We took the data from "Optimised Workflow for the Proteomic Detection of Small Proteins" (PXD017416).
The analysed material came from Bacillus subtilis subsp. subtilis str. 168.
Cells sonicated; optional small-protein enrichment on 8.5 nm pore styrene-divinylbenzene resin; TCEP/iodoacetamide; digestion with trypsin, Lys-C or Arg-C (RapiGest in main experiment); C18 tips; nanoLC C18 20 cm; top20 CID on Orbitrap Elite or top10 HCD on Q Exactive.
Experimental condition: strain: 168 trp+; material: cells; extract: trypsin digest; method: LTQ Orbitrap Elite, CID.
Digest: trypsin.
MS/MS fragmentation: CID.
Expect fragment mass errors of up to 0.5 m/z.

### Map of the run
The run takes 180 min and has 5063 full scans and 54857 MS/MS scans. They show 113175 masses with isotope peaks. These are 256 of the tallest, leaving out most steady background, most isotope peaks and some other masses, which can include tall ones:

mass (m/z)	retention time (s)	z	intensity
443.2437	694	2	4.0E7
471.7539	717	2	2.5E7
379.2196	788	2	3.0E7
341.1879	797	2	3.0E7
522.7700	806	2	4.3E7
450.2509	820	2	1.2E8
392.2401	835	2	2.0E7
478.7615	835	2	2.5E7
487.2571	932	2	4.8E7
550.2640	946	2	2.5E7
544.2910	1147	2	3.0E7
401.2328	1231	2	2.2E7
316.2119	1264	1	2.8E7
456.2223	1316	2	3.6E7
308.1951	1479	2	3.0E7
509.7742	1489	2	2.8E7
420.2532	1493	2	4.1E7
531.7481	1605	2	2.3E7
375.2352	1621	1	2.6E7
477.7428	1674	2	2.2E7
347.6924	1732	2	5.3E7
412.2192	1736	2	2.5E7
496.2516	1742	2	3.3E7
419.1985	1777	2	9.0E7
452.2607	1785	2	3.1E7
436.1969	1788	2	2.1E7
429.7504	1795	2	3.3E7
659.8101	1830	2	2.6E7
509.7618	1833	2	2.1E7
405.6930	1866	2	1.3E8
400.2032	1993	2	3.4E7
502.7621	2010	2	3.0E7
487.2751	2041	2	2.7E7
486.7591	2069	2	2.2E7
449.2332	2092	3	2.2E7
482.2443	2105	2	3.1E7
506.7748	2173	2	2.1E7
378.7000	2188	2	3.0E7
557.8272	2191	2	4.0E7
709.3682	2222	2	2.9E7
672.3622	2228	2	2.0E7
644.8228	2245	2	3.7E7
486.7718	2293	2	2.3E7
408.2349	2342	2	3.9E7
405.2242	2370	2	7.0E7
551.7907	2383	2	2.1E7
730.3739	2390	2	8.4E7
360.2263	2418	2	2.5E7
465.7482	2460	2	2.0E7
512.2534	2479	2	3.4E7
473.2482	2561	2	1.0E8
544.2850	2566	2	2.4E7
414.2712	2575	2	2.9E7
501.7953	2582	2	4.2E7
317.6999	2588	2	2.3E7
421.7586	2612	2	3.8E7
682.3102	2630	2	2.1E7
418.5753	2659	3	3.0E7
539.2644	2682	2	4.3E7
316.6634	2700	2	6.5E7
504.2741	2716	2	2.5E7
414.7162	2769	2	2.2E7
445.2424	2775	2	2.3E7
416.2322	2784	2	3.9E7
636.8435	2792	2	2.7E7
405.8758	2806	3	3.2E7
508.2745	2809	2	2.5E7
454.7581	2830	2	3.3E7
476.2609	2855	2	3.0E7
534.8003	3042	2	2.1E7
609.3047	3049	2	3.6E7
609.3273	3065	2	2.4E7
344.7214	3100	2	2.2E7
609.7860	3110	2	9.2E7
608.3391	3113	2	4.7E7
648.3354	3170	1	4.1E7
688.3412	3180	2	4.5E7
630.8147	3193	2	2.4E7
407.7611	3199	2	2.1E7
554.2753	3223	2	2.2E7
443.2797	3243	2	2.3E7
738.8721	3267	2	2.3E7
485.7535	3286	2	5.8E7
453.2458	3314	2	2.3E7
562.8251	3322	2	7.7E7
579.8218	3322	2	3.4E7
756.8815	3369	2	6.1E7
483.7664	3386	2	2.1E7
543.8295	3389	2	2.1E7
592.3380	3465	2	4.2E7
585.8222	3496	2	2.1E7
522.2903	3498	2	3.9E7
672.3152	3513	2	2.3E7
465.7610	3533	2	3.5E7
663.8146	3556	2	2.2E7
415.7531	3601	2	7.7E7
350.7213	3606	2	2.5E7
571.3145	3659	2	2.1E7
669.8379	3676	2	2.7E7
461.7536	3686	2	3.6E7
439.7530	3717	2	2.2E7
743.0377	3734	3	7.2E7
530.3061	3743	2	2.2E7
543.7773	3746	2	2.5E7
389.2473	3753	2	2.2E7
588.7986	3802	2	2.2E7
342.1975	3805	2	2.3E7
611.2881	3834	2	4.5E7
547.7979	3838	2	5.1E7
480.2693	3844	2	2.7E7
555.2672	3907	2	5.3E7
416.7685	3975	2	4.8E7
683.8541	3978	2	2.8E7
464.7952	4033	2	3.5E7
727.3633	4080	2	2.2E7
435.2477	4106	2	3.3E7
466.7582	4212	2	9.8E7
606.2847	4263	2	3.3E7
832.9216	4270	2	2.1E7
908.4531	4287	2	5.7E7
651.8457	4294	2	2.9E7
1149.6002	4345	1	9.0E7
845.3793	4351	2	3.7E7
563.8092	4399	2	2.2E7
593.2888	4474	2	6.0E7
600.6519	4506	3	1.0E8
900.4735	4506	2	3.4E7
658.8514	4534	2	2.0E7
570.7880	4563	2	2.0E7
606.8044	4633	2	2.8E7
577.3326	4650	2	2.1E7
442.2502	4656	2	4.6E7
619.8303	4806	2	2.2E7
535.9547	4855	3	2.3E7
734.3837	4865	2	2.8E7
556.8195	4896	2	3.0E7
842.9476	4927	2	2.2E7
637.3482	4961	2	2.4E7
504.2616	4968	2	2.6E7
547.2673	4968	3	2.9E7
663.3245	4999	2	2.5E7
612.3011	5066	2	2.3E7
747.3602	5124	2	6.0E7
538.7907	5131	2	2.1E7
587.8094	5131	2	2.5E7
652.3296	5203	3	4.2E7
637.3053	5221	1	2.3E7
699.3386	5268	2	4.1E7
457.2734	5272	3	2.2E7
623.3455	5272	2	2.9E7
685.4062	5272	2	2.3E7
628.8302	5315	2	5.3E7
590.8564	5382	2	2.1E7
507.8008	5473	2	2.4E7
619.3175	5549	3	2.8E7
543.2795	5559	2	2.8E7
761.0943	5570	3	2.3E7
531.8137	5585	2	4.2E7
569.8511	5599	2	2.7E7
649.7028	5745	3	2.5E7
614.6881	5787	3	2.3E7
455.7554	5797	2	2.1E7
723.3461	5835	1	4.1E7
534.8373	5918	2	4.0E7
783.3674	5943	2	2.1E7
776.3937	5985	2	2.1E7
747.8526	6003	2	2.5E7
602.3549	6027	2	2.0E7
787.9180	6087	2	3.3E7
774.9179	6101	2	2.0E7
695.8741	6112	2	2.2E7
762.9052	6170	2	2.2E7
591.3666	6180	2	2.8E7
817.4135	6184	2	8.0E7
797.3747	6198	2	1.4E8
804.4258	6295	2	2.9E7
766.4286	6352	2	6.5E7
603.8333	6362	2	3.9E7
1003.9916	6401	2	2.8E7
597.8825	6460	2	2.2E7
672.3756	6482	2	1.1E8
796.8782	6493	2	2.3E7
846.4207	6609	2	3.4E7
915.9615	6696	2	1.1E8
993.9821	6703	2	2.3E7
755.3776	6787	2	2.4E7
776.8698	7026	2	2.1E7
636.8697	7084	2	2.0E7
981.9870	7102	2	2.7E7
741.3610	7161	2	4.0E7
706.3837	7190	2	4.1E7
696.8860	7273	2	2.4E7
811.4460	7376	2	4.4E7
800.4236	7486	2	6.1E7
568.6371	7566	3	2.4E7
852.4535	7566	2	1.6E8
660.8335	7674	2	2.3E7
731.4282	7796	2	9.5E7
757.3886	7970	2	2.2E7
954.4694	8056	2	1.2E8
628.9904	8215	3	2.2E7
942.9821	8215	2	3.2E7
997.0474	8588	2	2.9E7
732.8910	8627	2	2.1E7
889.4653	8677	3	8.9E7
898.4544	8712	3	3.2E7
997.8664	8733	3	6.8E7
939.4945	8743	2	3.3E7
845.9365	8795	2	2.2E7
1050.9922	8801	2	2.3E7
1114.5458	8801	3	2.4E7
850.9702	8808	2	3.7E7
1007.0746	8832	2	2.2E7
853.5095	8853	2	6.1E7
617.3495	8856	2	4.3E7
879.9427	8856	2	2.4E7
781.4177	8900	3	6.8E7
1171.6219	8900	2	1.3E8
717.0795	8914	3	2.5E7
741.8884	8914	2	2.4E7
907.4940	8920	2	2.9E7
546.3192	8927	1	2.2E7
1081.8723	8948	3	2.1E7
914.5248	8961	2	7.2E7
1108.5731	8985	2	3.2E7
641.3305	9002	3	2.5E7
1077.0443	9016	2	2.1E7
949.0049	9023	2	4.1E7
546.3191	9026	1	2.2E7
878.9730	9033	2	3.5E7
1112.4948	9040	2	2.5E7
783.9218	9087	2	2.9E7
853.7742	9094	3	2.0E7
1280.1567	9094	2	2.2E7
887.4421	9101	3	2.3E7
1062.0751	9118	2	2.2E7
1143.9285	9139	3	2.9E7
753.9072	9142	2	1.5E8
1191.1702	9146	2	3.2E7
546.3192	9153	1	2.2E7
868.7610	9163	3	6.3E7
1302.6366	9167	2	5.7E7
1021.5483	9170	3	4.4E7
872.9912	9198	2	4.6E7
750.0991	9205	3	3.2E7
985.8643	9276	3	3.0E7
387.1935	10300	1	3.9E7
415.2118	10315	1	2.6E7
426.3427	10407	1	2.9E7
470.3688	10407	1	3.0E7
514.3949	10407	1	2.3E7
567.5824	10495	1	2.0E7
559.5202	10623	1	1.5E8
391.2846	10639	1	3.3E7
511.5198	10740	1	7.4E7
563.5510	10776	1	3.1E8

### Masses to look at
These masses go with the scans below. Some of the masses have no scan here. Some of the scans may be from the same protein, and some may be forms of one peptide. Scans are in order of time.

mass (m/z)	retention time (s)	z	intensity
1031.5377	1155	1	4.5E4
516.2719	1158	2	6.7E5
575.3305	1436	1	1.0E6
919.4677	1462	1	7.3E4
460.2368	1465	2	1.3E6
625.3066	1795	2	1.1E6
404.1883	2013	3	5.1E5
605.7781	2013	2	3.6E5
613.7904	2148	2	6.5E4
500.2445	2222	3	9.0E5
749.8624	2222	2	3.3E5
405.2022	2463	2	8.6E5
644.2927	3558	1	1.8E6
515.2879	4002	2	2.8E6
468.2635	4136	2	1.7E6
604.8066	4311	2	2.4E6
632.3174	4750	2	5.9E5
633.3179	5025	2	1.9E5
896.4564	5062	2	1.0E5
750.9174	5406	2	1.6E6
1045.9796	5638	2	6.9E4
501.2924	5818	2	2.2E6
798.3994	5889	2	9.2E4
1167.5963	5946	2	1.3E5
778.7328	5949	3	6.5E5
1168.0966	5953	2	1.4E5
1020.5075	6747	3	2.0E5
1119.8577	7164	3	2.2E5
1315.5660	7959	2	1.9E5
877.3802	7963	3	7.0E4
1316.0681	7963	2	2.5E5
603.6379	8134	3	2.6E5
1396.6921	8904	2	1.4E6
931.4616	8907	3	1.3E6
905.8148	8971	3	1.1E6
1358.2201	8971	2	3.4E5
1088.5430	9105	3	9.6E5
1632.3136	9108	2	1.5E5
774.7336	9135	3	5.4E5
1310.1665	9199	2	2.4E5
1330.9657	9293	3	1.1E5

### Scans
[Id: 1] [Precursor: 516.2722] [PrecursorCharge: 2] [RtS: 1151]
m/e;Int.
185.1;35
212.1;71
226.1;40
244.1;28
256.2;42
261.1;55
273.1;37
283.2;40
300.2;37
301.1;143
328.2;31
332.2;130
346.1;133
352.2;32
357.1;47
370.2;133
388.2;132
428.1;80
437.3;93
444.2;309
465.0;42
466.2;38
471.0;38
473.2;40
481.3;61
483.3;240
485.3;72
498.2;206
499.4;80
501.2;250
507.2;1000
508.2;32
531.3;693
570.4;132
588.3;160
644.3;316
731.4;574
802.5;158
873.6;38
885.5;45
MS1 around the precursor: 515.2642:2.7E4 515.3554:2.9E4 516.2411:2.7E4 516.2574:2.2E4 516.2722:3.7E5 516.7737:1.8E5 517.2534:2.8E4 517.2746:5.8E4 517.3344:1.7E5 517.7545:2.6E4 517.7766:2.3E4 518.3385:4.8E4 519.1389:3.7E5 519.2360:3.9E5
Marked peaks: 444.2 y4, 531.3 y5, 644.3 y6, 731.4 y7, 802.5 y8, 873.6 y9, 437.3 y9^2, 301.1 b4, 388.2 b5, 501.2 b6, 588.3 b7, 885.5 b10, 212.1 b3-H2O, 283.2 b4-H2O, 370.2 b5-H2O, 483.3 b6-H2O, 570.4 b7-H2O, 273.1 a4, 473.2 a6, 507.2 precursor-H2O^2
Plausible peptides:
* GTAASISPAEK	99%
Protein: Surfactin synthase subunit 1 (srfAA, P27206)

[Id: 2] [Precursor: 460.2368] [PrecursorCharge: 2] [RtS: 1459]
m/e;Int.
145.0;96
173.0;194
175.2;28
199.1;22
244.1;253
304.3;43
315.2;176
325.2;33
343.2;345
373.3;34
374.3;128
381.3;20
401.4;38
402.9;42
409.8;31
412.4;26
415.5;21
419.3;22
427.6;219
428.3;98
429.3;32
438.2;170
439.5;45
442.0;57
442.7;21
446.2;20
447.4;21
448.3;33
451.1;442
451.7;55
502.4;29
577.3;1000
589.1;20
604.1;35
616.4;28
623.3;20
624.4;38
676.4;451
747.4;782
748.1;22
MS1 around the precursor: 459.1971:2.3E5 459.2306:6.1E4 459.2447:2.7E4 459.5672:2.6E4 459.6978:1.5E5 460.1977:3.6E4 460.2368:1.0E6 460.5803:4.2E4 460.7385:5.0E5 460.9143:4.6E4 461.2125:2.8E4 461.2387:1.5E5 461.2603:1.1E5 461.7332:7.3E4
Marked peaks: 175.2 y1, 304.3 y2, 577.3 y4, 676.4 y5, 747.4 y6, 374.3 y6^2, 409.8 y7^2, 173.0 b2, 244.1 b3, 343.2 b4, 616.4 b6, 446.2 y3-H2O, 325.2 b4-H2O, 438.2 b5-H2O, 145.0 a2, 315.2 a4, 428.3 a5, 451.1 precursor-H2O^2
Plausible peptides:
* TAAVLC[Carbamidomethyl]ER	99%
Protein: Surfactin synthase subunit 1 (srfAA, P27206)

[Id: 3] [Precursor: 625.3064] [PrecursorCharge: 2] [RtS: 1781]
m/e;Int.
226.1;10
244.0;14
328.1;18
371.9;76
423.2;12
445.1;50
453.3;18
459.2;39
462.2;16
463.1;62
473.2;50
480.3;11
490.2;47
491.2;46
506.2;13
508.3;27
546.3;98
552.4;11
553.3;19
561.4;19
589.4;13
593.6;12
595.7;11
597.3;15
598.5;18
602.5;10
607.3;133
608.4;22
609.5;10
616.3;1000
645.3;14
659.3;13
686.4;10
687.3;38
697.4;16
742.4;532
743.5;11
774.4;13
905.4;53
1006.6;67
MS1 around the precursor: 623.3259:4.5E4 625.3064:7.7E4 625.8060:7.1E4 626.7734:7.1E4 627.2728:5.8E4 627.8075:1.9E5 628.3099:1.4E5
Marked peaks: 459.2 y4, 546.3 y5, 742.4 y7, 905.4 y8, 1006.6 y9, 508.3 b4, 490.2 b4-H2O, 687.3 b6-NH3, 616.3 precursor-H2O^2, 743.5 y7 M+1
Plausible peptides:
* QDTYPVSSPQK	99%
Protein: Surfactin synthase subunit 1 (srfAA, P27206)

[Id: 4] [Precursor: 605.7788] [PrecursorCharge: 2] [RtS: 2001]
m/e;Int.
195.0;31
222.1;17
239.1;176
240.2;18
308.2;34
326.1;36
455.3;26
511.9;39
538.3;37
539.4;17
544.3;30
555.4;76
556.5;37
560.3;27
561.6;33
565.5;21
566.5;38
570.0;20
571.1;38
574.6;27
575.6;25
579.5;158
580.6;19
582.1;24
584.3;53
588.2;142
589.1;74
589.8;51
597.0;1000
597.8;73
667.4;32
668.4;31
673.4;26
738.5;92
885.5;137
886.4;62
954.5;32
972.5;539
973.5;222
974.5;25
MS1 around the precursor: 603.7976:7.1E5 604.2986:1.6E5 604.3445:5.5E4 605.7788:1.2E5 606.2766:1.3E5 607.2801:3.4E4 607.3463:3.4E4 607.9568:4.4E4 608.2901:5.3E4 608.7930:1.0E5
Marked peaks: 538.3 y4, 667.4 y5, 738.5 y6, 885.5 y7, 972.5 y8, 555.4 y9^2, 239.1 b2, 326.1 b3, 544.3 b5, 673.4 b6, 954.5 y8-H2O, 308.2 b3-H2O, 455.3 b4-H2O, 597.0 precursor-H2O^2, 539.4 y4 M+1, 886.4 y7 M+1, 973.5 y8 M+1
Plausible peptides:
* THSFAEYAER	99%
Protein: Surfactin synthase subunit 1 (srfAA, P27206)

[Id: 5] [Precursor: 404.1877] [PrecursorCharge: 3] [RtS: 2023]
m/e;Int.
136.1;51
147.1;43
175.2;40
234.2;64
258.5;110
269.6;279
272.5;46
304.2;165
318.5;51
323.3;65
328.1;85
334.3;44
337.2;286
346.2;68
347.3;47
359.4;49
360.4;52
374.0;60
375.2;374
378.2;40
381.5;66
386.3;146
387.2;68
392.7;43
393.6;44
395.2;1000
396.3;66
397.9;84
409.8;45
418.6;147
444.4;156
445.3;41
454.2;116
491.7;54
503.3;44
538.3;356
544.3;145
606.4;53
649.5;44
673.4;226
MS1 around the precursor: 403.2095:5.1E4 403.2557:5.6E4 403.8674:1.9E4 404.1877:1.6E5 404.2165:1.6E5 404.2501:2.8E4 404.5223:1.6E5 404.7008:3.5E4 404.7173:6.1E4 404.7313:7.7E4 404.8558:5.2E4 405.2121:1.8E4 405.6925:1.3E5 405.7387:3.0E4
Same neutral mass as scan 4, at another charge and at about the same time. Shared peaks include scan 4's b5, b6 and y4.
Marked peaks: 175.2 y1, 304.2 y2, 375.2 y3, 538.3 y4, 269.6 y4^2, 334.3 y5^2, 544.3 b5, 673.4 b6, 337.2 b6^2, 418.6 b7^2, 454.2 b8^2, 136.1 imm(Y)
Plausible peptides:
* THSFAEYAER	99%
Protein: Surfactin synthase subunit 1 (srfAA, P27206)

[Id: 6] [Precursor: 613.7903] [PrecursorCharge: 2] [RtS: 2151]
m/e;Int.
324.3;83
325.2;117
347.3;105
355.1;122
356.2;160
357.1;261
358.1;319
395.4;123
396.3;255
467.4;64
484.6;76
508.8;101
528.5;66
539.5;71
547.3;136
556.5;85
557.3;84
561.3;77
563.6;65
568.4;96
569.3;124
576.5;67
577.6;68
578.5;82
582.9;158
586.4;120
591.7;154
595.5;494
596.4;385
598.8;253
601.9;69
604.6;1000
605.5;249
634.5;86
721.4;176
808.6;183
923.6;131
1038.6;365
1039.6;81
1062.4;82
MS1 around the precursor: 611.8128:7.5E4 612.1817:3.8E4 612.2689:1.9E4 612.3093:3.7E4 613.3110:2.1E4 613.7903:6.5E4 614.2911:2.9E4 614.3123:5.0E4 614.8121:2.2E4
Marked peaks: 347.3 y3, 547.3 y5, 634.5 y6, 721.4 y7, 808.6 y8, 923.6 y9, 1038.6 y10, 563.6 y11^2, 604.6 precursor-H2O^2, 1039.6 y10 M+1
Plausible peptides:
* TSDDSSSSISLK	99%
Protein: Uncharacterized protein YxcE (yxcE, P46335)

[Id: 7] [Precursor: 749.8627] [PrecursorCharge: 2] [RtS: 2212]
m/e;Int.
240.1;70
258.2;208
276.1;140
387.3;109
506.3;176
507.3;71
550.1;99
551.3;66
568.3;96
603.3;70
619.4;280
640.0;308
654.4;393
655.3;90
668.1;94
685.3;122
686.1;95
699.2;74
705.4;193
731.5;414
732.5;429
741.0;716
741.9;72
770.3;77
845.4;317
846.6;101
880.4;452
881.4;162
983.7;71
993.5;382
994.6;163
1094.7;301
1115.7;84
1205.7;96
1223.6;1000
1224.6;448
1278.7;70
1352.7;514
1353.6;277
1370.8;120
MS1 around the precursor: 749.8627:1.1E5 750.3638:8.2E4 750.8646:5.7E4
Marked peaks: 276.1 y2, 506.3 y4, 619.4 y5, 845.4 y7, 1115.7 y9, 1278.7 y10, 640.0 y10^2, 654.4 b5, 880.4 b7, 993.5 b8, 1094.7 b9, 1223.6 b10, 1352.7 b11, 258.2 y2-H2O, 387.3 y3-H2O, 983.7 y8-H2O, 1205.7 b10-H2O, 603.3 b10-H2O^2, 741.0 precursor-H2O^2, 507.3 y4 M+1, 655.3 b5 M+1, 846.6 y7 M+1, 881.4 b7 M+1, 994.6 b8 M+1, 1224.6 b10 M+1, 1353.6 b11 M+1
Plausible peptides:
* GYYNRPELTEEK	99%
Protein: Surfactin synthase subunit 1 (srfAA, P27206)

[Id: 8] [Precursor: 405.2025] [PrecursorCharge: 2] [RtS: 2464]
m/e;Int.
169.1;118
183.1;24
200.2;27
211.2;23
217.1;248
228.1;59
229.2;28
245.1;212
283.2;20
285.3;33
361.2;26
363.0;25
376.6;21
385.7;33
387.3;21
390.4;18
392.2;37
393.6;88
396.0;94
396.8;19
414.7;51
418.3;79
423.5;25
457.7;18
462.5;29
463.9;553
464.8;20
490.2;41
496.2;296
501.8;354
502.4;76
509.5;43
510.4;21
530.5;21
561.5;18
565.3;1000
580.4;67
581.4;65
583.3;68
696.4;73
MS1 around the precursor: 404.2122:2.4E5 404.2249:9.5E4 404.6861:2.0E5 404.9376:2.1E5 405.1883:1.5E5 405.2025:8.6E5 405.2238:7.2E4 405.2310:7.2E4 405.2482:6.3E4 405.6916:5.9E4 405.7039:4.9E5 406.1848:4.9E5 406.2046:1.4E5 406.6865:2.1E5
Marked peaks: 361.2 y3, 418.3 y4, 565.3 y5, 696.4 y6, 245.1 b2, 392.2 b3, 217.1 a2, 396.0 precursor-H2O^2
Plausible peptides:
* IMFGGER	95%
Protein: Surfactin synthase subunit 1 (srfAA, P27206)

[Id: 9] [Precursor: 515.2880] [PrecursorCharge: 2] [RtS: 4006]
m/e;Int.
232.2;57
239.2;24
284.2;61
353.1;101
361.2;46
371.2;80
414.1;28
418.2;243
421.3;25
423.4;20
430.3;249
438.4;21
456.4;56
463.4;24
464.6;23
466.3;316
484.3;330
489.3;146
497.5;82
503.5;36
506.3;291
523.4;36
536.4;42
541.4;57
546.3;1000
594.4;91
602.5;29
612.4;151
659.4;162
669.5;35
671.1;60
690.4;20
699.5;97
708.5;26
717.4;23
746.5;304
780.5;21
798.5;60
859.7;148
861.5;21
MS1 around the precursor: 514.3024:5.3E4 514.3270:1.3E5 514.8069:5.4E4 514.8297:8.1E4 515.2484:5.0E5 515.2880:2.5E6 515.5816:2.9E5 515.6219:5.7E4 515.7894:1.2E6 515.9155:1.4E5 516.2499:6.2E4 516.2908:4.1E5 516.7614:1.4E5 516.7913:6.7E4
Marked peaks: 232.2 y2, 361.2 y3, 418.2 y4, 489.3 y5, 546.3 y6, 659.4 y7, 746.5 y8, 859.7 y9, 430.3 y9^2, 284.2 b3, 371.2 b4, 484.3 b5, 541.4 b6, 612.4 b7, 669.5 b8, 798.5 b9, 353.1 b4-H2O, 466.3 b5-H2O, 523.4 b6-H2O, 594.4 b7-H2O, 780.5 b9-H2O, 456.4 a5, 506.3 precursor-H2O^2
Plausible peptides:
* GILSLGAGEGR	99%
Protein: Surfactin synthase subunit 1 (srfAA, P27206)

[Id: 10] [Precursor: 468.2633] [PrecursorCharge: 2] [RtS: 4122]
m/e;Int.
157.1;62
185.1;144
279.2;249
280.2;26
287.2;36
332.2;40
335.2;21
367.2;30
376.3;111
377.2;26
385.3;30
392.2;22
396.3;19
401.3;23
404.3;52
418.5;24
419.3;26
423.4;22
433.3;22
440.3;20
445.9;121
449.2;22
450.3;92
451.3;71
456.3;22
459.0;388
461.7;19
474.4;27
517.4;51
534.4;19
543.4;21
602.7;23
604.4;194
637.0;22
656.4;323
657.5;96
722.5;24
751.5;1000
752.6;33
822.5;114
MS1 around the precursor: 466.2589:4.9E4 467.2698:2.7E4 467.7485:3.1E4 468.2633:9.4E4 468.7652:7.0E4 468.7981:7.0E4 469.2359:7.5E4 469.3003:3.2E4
Marked peaks: 404.3 y4, 517.4 y5, 604.4 y6, 751.5 y7, 376.3 y7^2, 822.5 y8, 185.1 b2, 332.2 b3, 419.3 b4, 401.3 b4-H2O, 459.0 precursor-H2O^2, 752.6 y7 M+1
Plausible peptides:
* IAFSLEAGK	99%
Protein: Surfactin synthase subunit 1 (srfAA, P27206)

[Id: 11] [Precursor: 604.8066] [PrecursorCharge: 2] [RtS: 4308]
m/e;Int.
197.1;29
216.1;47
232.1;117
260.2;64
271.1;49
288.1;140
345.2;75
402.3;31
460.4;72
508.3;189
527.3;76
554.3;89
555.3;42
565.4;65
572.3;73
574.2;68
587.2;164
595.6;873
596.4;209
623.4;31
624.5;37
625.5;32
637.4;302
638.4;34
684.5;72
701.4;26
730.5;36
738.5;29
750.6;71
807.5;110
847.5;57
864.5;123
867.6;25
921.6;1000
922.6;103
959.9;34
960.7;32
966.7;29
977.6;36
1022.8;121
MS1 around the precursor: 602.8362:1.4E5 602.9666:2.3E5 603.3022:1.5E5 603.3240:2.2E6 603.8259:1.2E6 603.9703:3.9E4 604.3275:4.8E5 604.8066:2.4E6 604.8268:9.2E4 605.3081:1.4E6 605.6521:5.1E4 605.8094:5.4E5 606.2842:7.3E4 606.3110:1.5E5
Marked peaks: 232.1 y2, 508.3 y4, 637.4 y5, 750.6 y6, 807.5 y7, 864.5 y8, 921.6 y9, 1022.8 y10, 288.1 b2, 402.3 b4, 572.3 b6, 701.4 b7, 977.6 b9, 271.1 b2-NH3, 554.3 b6-H2O, 260.2 a2, 595.6 precursor-H2O^2, 638.4 y5 M+1, 922.6 y9 M+1
Plausible peptides:
* WTGGGIEYIGR	99%
Protein: Surfactin synthase subunit 1 (srfAA, P27206)

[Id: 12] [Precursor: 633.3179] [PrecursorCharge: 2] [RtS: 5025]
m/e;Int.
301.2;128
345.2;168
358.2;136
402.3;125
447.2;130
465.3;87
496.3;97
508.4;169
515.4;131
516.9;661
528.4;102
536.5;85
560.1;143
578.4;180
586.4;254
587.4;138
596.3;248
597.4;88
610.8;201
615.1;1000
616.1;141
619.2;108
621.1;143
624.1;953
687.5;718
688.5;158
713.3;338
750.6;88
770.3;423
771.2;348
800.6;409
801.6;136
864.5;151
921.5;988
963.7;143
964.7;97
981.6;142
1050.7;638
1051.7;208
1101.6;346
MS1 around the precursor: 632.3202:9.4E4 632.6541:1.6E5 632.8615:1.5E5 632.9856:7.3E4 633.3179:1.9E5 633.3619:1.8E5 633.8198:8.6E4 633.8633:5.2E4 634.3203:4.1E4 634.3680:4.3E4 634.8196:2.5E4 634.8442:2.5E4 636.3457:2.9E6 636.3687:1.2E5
Relative to scan 11, the neutral mass is about 57.02 Da heavier. Recurring here: scan 11's y4, y6, y8 and y9.
Marked peaks: 508.4 y4, 750.6 y6, 864.5 y8, 921.5 y9, 402.3 b3, 345.2 b2 or y3, 624.1 precursor-H2O^2
Plausible peptides:
* [Carbamidomethyl]-WTGGGIEYIGR	55%
* something else	45%
Protein: Surfactin synthase subunit 1 (srfAA, P27206), if the peptide is right

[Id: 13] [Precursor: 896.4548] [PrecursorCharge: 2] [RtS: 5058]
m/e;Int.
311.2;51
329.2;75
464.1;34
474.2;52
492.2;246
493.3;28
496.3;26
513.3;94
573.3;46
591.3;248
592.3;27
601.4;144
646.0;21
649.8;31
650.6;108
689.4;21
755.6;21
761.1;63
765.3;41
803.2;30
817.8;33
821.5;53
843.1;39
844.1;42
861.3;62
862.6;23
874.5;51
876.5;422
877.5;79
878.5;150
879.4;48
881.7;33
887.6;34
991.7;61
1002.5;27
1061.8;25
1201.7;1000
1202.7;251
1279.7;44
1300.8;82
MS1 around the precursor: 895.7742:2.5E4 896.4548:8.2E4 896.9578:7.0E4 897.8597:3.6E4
Marked peaks: 513.3 y4, 876.5 y7, 991.7 y8, 1201.7 y10, 601.4 y10^2, 1300.8 y11, 329.2 b4, 492.2 b5, 591.3 b6, 1279.7 b12, 311.2 b4-H2O, 474.2 b5-H2O, 573.3 b6-H2O, 650.6 y5 or y11^2, 887.6 precursor-H2O^2, 493.3 b5 M+1, 592.3 b6 M+1, 877.5 y7 M+1, 1202.7 y10 M+1
Plausible peptides:
* [Delta:H(2)C(2)]-SGSAYVPIDPEHPIQR	35%
* something else	65%
Protein: Surfactin synthase subunit 1 (srfAA, P27206), if the peptide is right

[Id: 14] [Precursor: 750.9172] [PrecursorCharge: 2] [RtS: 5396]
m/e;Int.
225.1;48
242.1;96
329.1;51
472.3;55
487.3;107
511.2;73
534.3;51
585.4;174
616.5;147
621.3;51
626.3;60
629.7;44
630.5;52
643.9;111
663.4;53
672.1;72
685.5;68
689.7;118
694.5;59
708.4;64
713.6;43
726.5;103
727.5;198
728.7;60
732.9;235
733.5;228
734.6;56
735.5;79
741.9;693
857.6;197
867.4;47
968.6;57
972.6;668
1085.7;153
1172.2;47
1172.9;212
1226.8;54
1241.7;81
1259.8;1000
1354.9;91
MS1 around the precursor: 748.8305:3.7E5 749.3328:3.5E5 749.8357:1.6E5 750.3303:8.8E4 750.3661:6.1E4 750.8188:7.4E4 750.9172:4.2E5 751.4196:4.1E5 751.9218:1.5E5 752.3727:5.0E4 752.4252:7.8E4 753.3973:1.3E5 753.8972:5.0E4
Marked peaks: 487.3 y5, 616.5 y6, 857.6 y8, 972.6 y9, 1085.7 y10, 1172.9 y11, 1259.8 y12, 630.5 y12^2, 694.5 y13^2, 242.1 b2, 329.1 b3, 1241.7 b12, 1354.9 b13, 726.5 y7-H2O, 727.5 y7-NH3, 534.3 y10-H2O^2, 685.5 y13-H2O^2, 225.1 b2-NH3, 511.2 b5-H2O, 626.3 b6-H2O, 741.9 precursor-H2O^2, 728.7 y7-NH3 M+1
Plausible peptides:
* LQSSIDLQEGGLLK	99%
Protein: Surfactin synthase subunit 1 (srfAA, P27206)

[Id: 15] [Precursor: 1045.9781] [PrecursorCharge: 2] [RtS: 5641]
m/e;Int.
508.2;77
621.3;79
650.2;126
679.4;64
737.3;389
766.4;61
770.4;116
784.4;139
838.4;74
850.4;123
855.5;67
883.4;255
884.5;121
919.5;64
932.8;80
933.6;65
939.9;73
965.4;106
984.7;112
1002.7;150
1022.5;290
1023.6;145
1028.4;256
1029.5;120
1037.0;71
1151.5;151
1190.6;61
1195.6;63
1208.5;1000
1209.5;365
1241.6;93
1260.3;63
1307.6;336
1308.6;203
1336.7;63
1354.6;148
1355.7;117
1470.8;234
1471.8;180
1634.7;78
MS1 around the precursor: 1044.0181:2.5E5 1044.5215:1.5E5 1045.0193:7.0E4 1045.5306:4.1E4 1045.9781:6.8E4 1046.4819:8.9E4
Marked peaks: 650.2 y5, 737.3 y6, 850.4 y7, 965.4 y8, 1022.5 y9, 1151.5 y10, 1208.5 y11, 1307.6 y12, 1470.8 y13, 932.8 y16^2, 621.3 b5, 784.4 b6, 883.4 b7, 1241.6 b11, 1354.6 b12, 1190.6 y11-H2O, 766.4 b6-H2O, 1336.7 b12-H2O, 855.5 a7, 1037.0 precursor-H2O^2, 884.5 b7 M+1, 1023.6 y9 M+1, 1209.5 y11 M+1, 1308.6 y12 M+1, 1355.7 b12 M+1, 1471.8 y13 M+1
Plausible peptides:
* LLC[Carbamidomethyl]AYYVGEGDISSQEMR	99%
Protein: Surfactin synthase subunit 1 (srfAA, P27206)

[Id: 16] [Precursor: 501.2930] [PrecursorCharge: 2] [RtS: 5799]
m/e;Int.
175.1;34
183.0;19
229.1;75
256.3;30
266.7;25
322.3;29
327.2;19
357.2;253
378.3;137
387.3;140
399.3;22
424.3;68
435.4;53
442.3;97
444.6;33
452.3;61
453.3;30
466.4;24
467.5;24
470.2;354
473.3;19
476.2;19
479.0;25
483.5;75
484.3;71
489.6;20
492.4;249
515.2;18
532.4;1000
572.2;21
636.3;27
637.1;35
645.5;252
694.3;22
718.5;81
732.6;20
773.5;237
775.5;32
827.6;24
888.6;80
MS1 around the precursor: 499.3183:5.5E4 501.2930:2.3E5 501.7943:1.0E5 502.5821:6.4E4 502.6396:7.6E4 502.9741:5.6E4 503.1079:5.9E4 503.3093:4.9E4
Marked peaks: 175.1 y1, 322.3 y2, 435.4 y3, 532.4 y4, 266.7 y4^2, 645.5 y5, 773.5 y6, 387.3 y6^2, 888.6 y7, 229.1 b2, 357.2 b3, 470.2 b4, 827.6 b7, 452.3 b4-H2O, 442.3 a4, 492.4 precursor-H2O^2
Plausible peptides:
* IDQLPLFR	99%
Protein: Surfactin synthase subunit 1 (srfAA, P27206)

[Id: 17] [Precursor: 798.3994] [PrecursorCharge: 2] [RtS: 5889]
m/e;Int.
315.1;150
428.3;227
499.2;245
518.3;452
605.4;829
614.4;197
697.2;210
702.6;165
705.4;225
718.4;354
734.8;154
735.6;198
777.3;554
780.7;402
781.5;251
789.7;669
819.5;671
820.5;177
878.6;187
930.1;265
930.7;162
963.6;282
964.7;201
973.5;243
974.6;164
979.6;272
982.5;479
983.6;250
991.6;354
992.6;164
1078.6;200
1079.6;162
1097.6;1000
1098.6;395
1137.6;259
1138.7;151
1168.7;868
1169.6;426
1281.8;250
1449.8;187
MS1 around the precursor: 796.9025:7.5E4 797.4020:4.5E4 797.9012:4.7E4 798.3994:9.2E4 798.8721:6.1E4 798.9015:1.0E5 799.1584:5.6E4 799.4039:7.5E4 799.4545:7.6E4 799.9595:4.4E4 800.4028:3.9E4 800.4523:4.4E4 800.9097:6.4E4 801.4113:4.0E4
Marked peaks: 518.3 y4, 605.4 y5, 718.4 y6, 819.5 y7, 982.5 y8, 1097.6 y9, 1168.7 y10, 1281.8 y11, 705.4 y12^2, 315.1 b3, 428.3 b4, 499.2 b5, 614.4 b6, 777.3 b7, 878.6 b8, 991.6 b9, 1078.6 b10, 1449.8 b13, 973.5 b9-H2O, 789.7 precursor-H2O^2, 820.5 y7 M+1, 974.6 b9-H2O M+1, 983.6 y8 M+1, 992.6 b9 M+1, 1098.6 y9 M+1, 1169.6 y10 M+1
Plausible peptides:
* GEQLADYTLSELEK	90%
Protein: Uncharacterized protein YebD (yebD, O34904)

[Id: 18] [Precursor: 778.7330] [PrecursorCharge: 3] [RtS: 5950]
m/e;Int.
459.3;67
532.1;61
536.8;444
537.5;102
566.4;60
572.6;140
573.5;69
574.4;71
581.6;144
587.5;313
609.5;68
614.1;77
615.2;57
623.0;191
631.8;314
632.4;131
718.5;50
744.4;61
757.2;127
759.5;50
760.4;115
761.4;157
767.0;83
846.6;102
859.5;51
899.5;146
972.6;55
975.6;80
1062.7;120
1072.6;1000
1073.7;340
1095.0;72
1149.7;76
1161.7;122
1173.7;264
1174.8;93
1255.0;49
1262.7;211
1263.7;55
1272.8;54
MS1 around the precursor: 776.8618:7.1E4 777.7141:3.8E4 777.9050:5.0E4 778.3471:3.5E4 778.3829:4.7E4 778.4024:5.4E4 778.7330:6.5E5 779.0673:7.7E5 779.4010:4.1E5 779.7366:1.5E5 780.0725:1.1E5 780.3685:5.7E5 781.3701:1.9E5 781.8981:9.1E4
Marked peaks: 759.5 y7, 846.6 y8, 975.6 y9, 1072.6 y10, 536.8 y10^2, 1173.7 y11, 587.5 y11^2, 1272.8 y12, 718.5 y13^2, 899.5 b10, 1062.7 b11, 532.1 b11^2, 1161.7 b12, 581.6 b12^2, 1262.7 b13, 631.8 b13^2, 572.6 b12-H2O^2, 623.0 b13-H2O^2, 1073.7 y10 M+1, 1174.8 y11 M+1, 1263.7 b13 M+1
Plausible peptides:
* DKGGNTAIAAYVTPESADIEALK	90%
Protein: Surfactin synthase subunit 1 (srfAA, P27206)

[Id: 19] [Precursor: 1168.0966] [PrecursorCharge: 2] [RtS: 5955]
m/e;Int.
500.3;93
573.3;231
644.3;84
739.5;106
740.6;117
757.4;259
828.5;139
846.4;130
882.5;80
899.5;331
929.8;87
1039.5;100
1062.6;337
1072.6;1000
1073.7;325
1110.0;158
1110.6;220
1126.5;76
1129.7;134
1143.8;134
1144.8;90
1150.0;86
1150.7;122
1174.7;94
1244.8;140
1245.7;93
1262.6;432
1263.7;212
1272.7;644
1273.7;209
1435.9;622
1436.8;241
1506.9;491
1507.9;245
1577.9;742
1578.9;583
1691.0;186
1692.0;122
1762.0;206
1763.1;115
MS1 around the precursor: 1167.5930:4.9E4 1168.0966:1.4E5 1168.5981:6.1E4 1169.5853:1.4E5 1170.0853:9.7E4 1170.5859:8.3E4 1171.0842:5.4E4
Marked peaks: 846.4 y8, 1072.6 y10, 1272.7 y12, 1435.9 y13, 1506.9 y14, 1577.9 y15, 1691.0 y16, 1110.0 y22^2, 644.3 b7, 757.4 b8, 828.5 b9, 899.5 b10, 1062.6 b11, 1262.6 b13, 739.5 b8-H2O, 882.5 b10-NH3, 1143.8 b12-H2O, 1244.8 b13-H2O, 573.3 b6 or y5, 1762.0 y17 or b18, 1073.7 y10 M+1, 1144.8 b12-H2O M+1, 1263.7 b13 M+1, 1273.7 y12 M+1, 1436.8 y13 M+1, 1507.9 y14 M+1, 1578.9 y15 M+1, 1692.0 y16 M+1
Plausible peptides:
* DKGGNTAIAAYVTPESADIEALK with an M+1 precursor	90%
Protein: Surfactin synthase subunit 1 (srfAA, P27206)

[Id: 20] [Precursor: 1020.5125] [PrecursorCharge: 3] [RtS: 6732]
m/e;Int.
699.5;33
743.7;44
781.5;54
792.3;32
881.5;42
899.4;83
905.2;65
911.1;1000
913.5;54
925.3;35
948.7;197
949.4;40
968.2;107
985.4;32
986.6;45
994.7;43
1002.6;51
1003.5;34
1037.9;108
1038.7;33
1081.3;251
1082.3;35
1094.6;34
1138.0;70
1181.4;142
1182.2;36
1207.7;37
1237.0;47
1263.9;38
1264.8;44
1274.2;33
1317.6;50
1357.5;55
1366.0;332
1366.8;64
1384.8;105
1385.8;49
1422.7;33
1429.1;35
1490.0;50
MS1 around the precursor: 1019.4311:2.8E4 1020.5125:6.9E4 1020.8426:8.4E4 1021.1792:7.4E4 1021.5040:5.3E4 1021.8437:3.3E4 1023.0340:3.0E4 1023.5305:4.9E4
Marked peaks: 781.5 y7, 1094.6 y10, 1207.7 y11, 1490.0 y14, 1037.9 y19^2, 1081.3 y20^2, 1181.4 y22^2, 1366.0 y26^2, 911.1 y26^3, 948.7 y27^3, 699.5 b7, 899.4 b9, 986.6 b10, 881.5 b9-H2O
Plausible peptides:
* SELPSGQSLSPETEKPNALDVVGYIEN[Deamidated]GK	80%
* something else	20%
Protein: Surfactin synthase subunit 1 (srfAA, P27206), if the peptide is right

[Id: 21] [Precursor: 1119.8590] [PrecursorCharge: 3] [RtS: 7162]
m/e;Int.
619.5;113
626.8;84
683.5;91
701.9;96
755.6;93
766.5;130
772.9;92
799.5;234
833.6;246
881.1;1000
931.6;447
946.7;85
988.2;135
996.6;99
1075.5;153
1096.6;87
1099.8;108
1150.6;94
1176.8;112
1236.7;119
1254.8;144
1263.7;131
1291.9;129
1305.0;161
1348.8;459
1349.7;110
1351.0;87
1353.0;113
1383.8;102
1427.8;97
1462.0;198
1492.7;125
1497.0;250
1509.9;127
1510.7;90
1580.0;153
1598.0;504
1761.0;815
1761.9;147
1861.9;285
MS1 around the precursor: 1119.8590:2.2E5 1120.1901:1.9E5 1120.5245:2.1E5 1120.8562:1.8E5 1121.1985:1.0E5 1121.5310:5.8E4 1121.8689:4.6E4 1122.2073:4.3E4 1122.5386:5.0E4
Marked peaks: 619.5 y5, 833.6 y7, 946.7 y8, 1176.8 y10, 1291.9 y11, 1348.8 y12, 1462.0 y13, 1761.0 y16, 881.1 y16^2, 1861.9 y17, 931.6 y17^2, 988.2 y18^2, 766.5 b6, 1096.6 b9, 1254.8 b11, 1383.8 b12, 1497.0 b13, 1598.0 b14, 799.5 b14^2, 1427.8 b26^2, 1492.7 b27^2, 1236.7 b11-H2O, 1580.0 b14-H2O, 996.6 b18-H2O^2, 1305.0 b24-H2O^2, 1349.7 y12 M+1, 1761.9 y16 M+1
Plausible peptides:
* IIEHC[Carbamidomethyl]LSQDGTELTPSDLGDDDLTLDELDK	99%
Protein: Surfactin synthase subunit 1 (srfAA, P27206)

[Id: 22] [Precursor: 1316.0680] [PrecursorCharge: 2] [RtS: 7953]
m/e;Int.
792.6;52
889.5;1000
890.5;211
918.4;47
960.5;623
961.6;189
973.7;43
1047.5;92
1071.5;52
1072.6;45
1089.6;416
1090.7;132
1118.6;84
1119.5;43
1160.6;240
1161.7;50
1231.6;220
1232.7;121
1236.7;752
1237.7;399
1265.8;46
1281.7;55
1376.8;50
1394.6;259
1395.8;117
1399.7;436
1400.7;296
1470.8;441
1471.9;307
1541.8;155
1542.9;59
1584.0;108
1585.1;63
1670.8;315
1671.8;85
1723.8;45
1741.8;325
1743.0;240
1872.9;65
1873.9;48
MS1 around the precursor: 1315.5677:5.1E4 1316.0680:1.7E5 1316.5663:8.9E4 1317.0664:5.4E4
Marked peaks: 889.5 y7, 960.5 y8, 1089.6 y9, 1236.7 y10, 1399.7 y11, 1470.8 y12, 1584.0 y13, 1872.9 y15, 918.4 b7, 1047.5 b8, 1160.6 b9, 1231.6 b10, 1394.6 b11, 1541.8 b12, 1670.8 b13, 1741.8 b14, 1071.5 y9-H2O, 1376.8 b11-H2O, 1723.8 b14-H2O, 890.5 y7 M+1, 961.6 y8 M+1, 1090.7 y9 M+1, 1161.7 b9 M+1, 1232.7 b10 M+1, 1237.7 y10 M+1, 1395.8 b11 M+1, 1400.7 y11 M+1, 1471.9 y12 M+1, 1542.9 b12 M+1, 1585.1 y13 M+1, 1671.8 b13 M+1, 1743.0 b14 M+1, 1873.9 y15 M+1
Plausible peptides:
* IWEEAEC[Carbamidomethyl]EIAYFEAPEEETER with an M+1 precursor	99%
Protein: Surfactin synthase subunit 1 (srfAA, P27206)

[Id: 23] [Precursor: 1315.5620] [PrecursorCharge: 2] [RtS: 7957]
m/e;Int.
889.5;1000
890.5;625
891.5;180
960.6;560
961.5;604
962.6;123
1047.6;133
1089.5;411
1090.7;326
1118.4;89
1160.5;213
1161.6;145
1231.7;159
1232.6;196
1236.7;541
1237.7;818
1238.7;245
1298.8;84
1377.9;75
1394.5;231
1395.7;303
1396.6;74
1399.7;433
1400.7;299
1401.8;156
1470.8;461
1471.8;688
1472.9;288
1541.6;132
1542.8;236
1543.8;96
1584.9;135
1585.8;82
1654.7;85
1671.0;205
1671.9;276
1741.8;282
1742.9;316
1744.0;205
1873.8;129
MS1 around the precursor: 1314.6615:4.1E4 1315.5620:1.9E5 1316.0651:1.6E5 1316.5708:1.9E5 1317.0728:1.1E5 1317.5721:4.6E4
Marked peaks: 889.5 y7, 960.6 y8, 1089.5 y9, 1236.7 y10, 1399.7 y11, 1470.8 y12, 1047.6 b8, 1160.5 b9, 1231.7 b10, 1741.8 b14, 1377.9 b11-NH3, 890.5 y7 M+1, 1090.7 y9 M+1, 1161.6 b9 M+1, 1400.7 y11 M+1, 1742.9 b14 M+1
Plausible peptides:
* IWEEAEC[Carbamidomethyl]EIAYFEAPEEETER	90%
Protein: Surfactin synthase subunit 1 (srfAA, P27206)

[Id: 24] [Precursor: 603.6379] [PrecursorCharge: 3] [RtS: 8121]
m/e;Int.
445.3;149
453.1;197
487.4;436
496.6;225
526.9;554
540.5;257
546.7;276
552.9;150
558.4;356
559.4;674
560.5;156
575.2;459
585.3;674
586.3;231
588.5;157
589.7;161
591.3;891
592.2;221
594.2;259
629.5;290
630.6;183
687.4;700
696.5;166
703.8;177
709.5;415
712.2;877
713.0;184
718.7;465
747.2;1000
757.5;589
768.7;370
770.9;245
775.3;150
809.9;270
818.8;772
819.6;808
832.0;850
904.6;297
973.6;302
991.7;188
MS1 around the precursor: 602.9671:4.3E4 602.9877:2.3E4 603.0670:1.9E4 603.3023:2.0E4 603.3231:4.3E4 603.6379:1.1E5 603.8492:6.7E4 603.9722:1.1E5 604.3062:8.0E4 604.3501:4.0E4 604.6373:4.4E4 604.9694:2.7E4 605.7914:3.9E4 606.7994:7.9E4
Marked peaks: 445.3 y4, 559.4 y5, 687.4 y6, 526.9 y9^2, 757.5 b7, 904.6 b8, 991.7 b9, 496.6 b9^2, 718.7 b13^2, 832.0 b15^2, 487.4 b9-H2O^2, 552.9 b10-H2O^2, 709.5 b13-H2O^2, 453.1 b8^2 or y8^2, 560.5 y5 M+1
Plausible peptides:
* NPLFDAVFSMQNANIK	90%
Protein: Surfactin synthase subunit 1 (srfAA, P27206)

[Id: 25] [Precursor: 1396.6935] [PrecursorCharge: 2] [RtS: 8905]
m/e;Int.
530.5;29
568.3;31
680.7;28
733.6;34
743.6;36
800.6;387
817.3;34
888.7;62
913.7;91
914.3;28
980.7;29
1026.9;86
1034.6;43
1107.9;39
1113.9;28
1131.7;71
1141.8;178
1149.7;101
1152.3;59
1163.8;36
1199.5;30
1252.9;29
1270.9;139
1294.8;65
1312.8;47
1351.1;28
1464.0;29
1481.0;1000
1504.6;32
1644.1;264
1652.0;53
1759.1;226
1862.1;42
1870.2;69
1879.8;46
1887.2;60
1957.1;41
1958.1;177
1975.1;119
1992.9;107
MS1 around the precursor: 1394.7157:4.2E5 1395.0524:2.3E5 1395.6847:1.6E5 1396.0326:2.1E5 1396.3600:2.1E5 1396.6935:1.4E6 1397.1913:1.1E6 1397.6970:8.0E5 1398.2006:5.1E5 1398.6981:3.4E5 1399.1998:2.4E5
Marked peaks: 530.5 y4, 743.6 y6, 800.6 y7, 913.7 y8, 1026.9 y9, 1141.8 y10, 1270.9 y11, 1481.0 y13, 1644.1 y14, 1759.1 y15, 1887.2 y16, 1958.1 y17, 1034.6 b10, 1149.7 b11, 1312.8 b12, 1652.0 b15, 1992.9 b18, 1252.9 y11-H2O, 1464.0 y13-NH3, 1870.2 y16-NH3, 888.7 b9-H2O, 1131.7 b11-H2O, 1294.8 b12-H2O, 1862.1 b17-H2O, 1975.1 b18-H2O
Plausible peptides:
* ETALSAFDAQDYPLEDLIGNVQVQR	99%
Protein: Surfactin synthase subunit 1 (srfAA, P27206)

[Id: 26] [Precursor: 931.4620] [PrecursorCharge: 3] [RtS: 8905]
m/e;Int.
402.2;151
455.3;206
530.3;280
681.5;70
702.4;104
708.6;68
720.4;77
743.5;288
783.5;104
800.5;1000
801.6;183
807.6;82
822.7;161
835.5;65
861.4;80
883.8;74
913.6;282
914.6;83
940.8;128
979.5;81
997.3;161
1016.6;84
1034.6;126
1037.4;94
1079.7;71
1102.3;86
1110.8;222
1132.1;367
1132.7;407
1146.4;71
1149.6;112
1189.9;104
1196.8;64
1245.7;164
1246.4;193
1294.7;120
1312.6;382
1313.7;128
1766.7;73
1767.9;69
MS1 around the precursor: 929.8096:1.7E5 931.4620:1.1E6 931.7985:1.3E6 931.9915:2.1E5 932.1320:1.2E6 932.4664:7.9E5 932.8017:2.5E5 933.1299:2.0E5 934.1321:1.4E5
The same neutral mass as scan 25, in a different charge state and at about the same time. The peaks in common include scan 25's b10, b11, b12, y4, y6, y7 and y8.
Marked peaks: 402.2 y3, 530.3 y4, 743.5 y6, 800.5 y7, 913.6 y8, 822.7 y14^2, 979.5 y17^2, 1037.4 y18^2, 1110.8 y19^2, 1146.4 y20^2, 1189.9 y21^2, 1246.4 y22^2, 720.4 b7, 835.5 b8, 1034.6 b10, 1149.6 b11, 1312.6 b12, 1766.7 b16, 883.8 b16^2, 940.8 b17^2, 997.3 b18^2, 1132.1 b21^2, 1245.7 b23^2, 783.5 y7-NH3, 702.4 b7-H2O, 1294.7 b12-H2O, 1016.6 b19-H2O^2 or b10-H2O, 801.6 y7 M+1, 914.6 y8 M+1, 1313.7 b12 M+1, 1767.9 b16 M+1
Plausible peptides:
* ETALSAFDAQDYPLEDLIGNVQVQR	99%
Protein: Surfactin synthase subunit 1 (srfAA, P27206)

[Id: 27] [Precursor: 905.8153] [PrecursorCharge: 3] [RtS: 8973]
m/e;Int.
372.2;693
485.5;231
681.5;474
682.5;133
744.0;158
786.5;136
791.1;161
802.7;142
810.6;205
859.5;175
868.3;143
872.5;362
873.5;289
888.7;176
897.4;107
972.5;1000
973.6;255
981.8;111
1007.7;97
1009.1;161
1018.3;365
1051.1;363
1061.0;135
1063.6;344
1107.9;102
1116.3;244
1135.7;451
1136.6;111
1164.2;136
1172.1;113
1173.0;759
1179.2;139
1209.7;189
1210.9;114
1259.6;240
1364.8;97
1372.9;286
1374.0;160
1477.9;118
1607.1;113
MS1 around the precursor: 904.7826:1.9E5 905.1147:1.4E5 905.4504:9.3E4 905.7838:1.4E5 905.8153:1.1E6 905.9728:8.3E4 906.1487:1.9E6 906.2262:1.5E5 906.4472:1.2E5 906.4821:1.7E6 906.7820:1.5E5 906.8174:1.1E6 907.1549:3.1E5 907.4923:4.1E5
Marked peaks: 372.2 y3, 485.5 y4, 681.5 y6, 810.6 y7, 981.8 y9, 791.1 y14^2, 872.5 y15^2, 802.7 b7, 972.5 b9, 1135.7 b10, 1364.8 b12, 1477.9 b13, 1607.1 b14, 868.3 b15^2, 1018.3 b18^2, 1116.3 b20^2, 1173.0 b21^2, 1009.1 b18-H2O^2, 682.5 y6 M+1, 973.6 b9 M+1, 1136.6 b10 M+1
Plausible peptides:
* ILLEDFAAVYTQLEQGNEPVLPQK	99%
Protein: Surfactin synthase subunit 1 (srfAA, P27206)

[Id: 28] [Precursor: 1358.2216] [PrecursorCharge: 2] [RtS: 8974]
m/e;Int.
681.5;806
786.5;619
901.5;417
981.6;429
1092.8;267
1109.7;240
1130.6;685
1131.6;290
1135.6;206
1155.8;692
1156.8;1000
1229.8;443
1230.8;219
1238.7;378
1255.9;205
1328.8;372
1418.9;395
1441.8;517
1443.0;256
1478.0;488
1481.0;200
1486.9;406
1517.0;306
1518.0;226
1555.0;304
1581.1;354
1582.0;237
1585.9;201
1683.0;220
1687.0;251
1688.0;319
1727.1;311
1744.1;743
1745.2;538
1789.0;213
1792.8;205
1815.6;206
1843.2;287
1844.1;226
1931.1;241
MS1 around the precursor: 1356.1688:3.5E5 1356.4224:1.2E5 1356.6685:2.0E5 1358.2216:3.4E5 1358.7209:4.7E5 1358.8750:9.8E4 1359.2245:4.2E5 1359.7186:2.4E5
Same neutral mass as scan 27, in a different charge state and at about the same time. Recurring here: scan 27's b10, b13, y6 and y9.
Marked peaks: 681.5 y6, 981.6 y9, 1109.7 y10, 1238.7 y11, 1581.1 y14, 1744.1 y15, 1843.2 y16, 1135.6 b10, 1478.0 b13, 1092.8 y10-NH3, 1582.0 y14 M+1, 1745.2 y15 M+1, 1844.1 y16 M+1
Plausible peptides:
* ILLEDFAAVYTQLEQGNEPVLPQK	90%
Protein: Surfactin synthase subunit 1 (srfAA, P27206)

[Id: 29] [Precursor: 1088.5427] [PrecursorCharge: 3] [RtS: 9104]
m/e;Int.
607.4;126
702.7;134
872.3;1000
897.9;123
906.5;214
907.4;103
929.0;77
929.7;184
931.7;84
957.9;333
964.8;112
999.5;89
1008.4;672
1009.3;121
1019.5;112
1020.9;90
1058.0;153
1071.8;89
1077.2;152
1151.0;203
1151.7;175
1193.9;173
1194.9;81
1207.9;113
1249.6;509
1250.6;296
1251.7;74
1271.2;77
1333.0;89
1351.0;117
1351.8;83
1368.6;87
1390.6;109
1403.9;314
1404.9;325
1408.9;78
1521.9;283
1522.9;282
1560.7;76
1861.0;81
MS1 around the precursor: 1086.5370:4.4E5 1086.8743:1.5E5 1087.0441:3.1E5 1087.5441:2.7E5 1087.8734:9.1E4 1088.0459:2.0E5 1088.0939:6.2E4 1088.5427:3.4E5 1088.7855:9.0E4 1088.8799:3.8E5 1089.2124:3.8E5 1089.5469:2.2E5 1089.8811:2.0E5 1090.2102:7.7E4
Marked peaks: 607.4 y5, 906.5 y8, 1019.5 y9, 1193.9 y11, 1403.9 y13, 702.7 y13^2, 872.3 y16^2, 929.0 y17^2, 957.9 y18^2, 1008.4 y19^2, 1058.0 y20^2, 1151.0 y22^2, 1249.6 b10, 1351.0 b11, 1521.9 b13, 1861.0 b16, 1390.6 b12-NH3, 907.4 y8 M+1, 1194.9 y11 M+1, 1250.6 b10 M+1, 1351.8 b11 M+1, 1404.9 y13 M+1, 1522.9 b13 M+1
Plausible peptides:
* QYWMELLDAVTGNPNQPLSSLSLVTETEK	90%
Protein: Surfactin synthase subunit 1 (srfAA, P27206)

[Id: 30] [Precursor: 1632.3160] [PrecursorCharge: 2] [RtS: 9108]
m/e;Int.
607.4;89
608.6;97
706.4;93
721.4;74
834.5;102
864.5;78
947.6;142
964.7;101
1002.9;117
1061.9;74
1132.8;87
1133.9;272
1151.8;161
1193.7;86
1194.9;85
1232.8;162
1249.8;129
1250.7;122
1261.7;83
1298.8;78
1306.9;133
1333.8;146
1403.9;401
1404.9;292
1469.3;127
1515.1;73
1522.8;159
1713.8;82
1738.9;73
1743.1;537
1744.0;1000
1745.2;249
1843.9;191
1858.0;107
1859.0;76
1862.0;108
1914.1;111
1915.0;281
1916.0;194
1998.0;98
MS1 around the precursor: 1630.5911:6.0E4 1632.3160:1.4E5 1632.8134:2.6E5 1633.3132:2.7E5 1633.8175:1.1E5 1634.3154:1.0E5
The same neutral mass as scan 29, at another charge and at about the same time. Recurring here: scan 29's b10, y5, y11 and y13.
Marked peaks: 607.4 y5, 706.4 y6, 1193.7 y11, 1306.9 y12, 1403.9 y13, 1743.1 y16, 1914.1 y18, 964.7 b7, 1249.8 b10, 1515.1 y14-NH3, 721.4 b5-NH3, 834.5 b6-NH3, 947.6 b7-NH3, 1232.8 b10-NH3, 1333.8 b11-NH3, 1843.9 b16-NH3, 1250.7 b10 M+1, 1404.9 y13 M+1
Plausible peptides:
* QYWMELLDAVTGNPNQPLSSLSLVTETEK	90%
Protein: Surfactin synthase subunit 1 (srfAA, P27206)

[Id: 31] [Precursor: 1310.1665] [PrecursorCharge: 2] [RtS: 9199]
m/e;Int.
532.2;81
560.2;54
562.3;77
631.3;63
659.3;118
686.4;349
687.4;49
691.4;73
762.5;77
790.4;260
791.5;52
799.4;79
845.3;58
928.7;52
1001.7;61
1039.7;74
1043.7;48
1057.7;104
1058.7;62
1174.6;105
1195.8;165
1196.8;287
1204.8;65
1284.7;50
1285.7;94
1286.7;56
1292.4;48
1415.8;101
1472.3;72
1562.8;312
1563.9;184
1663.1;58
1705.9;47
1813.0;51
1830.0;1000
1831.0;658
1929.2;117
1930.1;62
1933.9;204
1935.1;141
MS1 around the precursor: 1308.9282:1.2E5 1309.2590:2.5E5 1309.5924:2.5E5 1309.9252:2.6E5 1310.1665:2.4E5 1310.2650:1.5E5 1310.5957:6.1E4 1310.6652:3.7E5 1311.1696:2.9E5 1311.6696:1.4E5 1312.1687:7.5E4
Marked peaks: 686.4 y7, 799.4 y8, 928.7 y9, 1043.7 y10, 1174.6 y11, 1415.8 y13, 1562.8 y14, 1830.0 y17, 1929.2 y18, 560.2 b5, 691.4 b6, 790.4 b7, 1057.7 b10, 1204.8 b11, 1933.9 b17, 1284.7 y12-H2O, 1285.7 y12-NH3, 1813.0 y17-NH3, 1039.7 b10-H2O, 532.2 a5, 762.5 a7, 687.4 y7 M+1, 791.5 b7 M+1, 1058.7 b10 M+1, 1286.7 y12-NH3 M+1, 1563.9 y14 M+1, 1831.0 y17 M+1, 1930.1 y18 M+1, 1935.1 b17 M+1
Plausible peptides:
* DLPAYMVPAVFIQMDELPLTGNGK	90%
Protein: Surfactin synthase subunit 1 (srfAA, P27206)

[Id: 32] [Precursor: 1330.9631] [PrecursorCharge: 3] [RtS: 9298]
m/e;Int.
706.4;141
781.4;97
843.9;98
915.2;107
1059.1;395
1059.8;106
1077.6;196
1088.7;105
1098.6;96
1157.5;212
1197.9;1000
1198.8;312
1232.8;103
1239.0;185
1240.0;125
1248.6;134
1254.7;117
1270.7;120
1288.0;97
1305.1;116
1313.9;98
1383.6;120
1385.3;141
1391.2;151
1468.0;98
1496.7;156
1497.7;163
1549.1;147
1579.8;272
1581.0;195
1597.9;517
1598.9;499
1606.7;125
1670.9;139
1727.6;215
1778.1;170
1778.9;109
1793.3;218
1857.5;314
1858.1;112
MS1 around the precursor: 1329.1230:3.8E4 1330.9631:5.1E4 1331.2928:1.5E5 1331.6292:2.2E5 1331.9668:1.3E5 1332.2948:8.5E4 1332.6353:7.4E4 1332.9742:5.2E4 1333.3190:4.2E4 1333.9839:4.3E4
Compared with scan 21, this peptide measures about 633.31 Da heavier. Recurring here: that scan's b11, b12, b13 and b14. Shifted by that mass, divided by the ion's charge: that scan's y8 to 1579.8 (y13 here), y16^2 to 1197.9 (y21^2 here).
Marked peaks: 1579.8 y13, 1197.9 y21^2, 1254.7 b11, 1383.6 b12, 1496.7 b13, 1597.9 b14, 1313.9 b24^2, 1549.1 b28^2, 1581.0 y13 M+1, 1598.9 b14 M+1
Plausible peptides:
* IIEHC[Carbamidomethyl]LSQDGTELTPSDLGDDDLTLDELDKLMEIF	60%
* something else	40%
Protein: Surfactin synthase subunit 1 (srfAA, P27206), if the peptide is right

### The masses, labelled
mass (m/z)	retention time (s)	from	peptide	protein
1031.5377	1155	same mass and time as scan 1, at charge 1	GTAASISPAEK	srfAA
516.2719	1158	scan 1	GTAASISPAEK	srfAA
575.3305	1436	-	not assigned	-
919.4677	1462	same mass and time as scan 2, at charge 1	TAAVLC[Carbamidomethyl]ER	srfAA
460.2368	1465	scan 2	TAAVLC[Carbamidomethyl]ER	srfAA
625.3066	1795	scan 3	QDTYPVSSPQK	srfAA
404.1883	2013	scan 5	THSFAEYAER	srfAA
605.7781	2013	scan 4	THSFAEYAER	srfAA
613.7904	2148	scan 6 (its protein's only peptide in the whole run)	TSDDSSSSISLK	yxcE (rests on one peptide)
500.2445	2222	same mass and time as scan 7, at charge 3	GYYNRPELTEEK	srfAA
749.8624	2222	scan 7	GYYNRPELTEEK	srfAA
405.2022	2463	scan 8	IMFGGER	srfAA
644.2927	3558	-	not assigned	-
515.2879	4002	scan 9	GILSLGAGEGR	srfAA
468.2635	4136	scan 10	IAFSLEAGK	srfAA
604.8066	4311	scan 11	WTGGGIEYIGR	srfAA
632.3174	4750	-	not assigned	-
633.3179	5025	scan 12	[Carbamidomethyl]-WTGGGIEYIGR (uncertain)	srfAA, if the peptide is right
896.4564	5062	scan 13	[Delta:H(2)C(2)]-SGSAYVPIDPEHPIQR (only a guess)	srfAA, if the peptide is right
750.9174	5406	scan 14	LQSSIDLQEGGLLK	srfAA
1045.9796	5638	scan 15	LLC[Carbamidomethyl]AYYVGEGDISSQEMR	srfAA
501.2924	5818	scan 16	IDQLPLFR	srfAA
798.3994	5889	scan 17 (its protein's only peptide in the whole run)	GEQLADYTLSELEK	yebD (rests on one peptide)
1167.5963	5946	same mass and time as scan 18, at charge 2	DKGGNTAIAAYVTPESADIEALK	srfAA
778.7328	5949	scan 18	DKGGNTAIAAYVTPESADIEALK	srfAA
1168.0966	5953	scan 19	DKGGNTAIAAYVTPESADIEALK with an M+1 precursor	srfAA
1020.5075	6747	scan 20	SELPSGQSLSPETEKPNALDVVGYIEN[Deamidated]GK (uncertain)	srfAA, if the peptide is right
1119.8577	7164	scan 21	IIEHC[Carbamidomethyl]LSQDGTELTPSDLGDDDLTLDELDK	srfAA
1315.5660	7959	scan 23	IWEEAEC[Carbamidomethyl]EIAYFEAPEEETER	srfAA
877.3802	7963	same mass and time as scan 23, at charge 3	IWEEAEC[Carbamidomethyl]EIAYFEAPEEETER	srfAA
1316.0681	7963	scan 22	IWEEAEC[Carbamidomethyl]EIAYFEAPEEETER with an M+1 precursor	srfAA
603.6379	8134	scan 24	NPLFDAVFSMQNANIK	srfAA
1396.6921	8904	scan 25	ETALSAFDAQDYPLEDLIGNVQVQR	srfAA
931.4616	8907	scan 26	ETALSAFDAQDYPLEDLIGNVQVQR	srfAA
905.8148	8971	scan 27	ILLEDFAAVYTQLEQGNEPVLPQK	srfAA
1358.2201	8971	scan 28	ILLEDFAAVYTQLEQGNEPVLPQK	srfAA
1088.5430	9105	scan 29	QYWMELLDAVTGNPNQPLSSLSLVTETEK	srfAA
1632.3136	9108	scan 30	QYWMELLDAVTGNPNQPLSSLSLVTETEK	srfAA
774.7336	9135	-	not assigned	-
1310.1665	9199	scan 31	DLPAYMVPAVFIQMDELPLTGNGK	srfAA
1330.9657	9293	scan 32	IIEHC[Carbamidomethyl]LSQDGTELTPSDLGDDDLTLDELDKLMEIF (uncertain)	srfAA, if the peptide is right

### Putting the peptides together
- Scans 1, 2, 3, 4, 5, 7, 8, 9, 10, 11, 14, 15, 16, 18, 19, 21, 22, 23, 24, 25, 26, 27, 28, 29, 30 and 31: 20 peptides of Surfactin synthase subunit 1 (srfAA, P27206). These scans cover residues 1546-1564, 1766-1772, 1857-1868, 1943-1960, 1966-1989, 2087-2108, 2169-2189, 2200-2207, 2310-2318, 2400-2424, 2429-2444, 2499-2527, 2920-2930, 2967-2989, 3224-3237, 3265-3298 and 3553-3582 of its 3587 residues. Scans 12, 13, 20 and 32 may belong here too.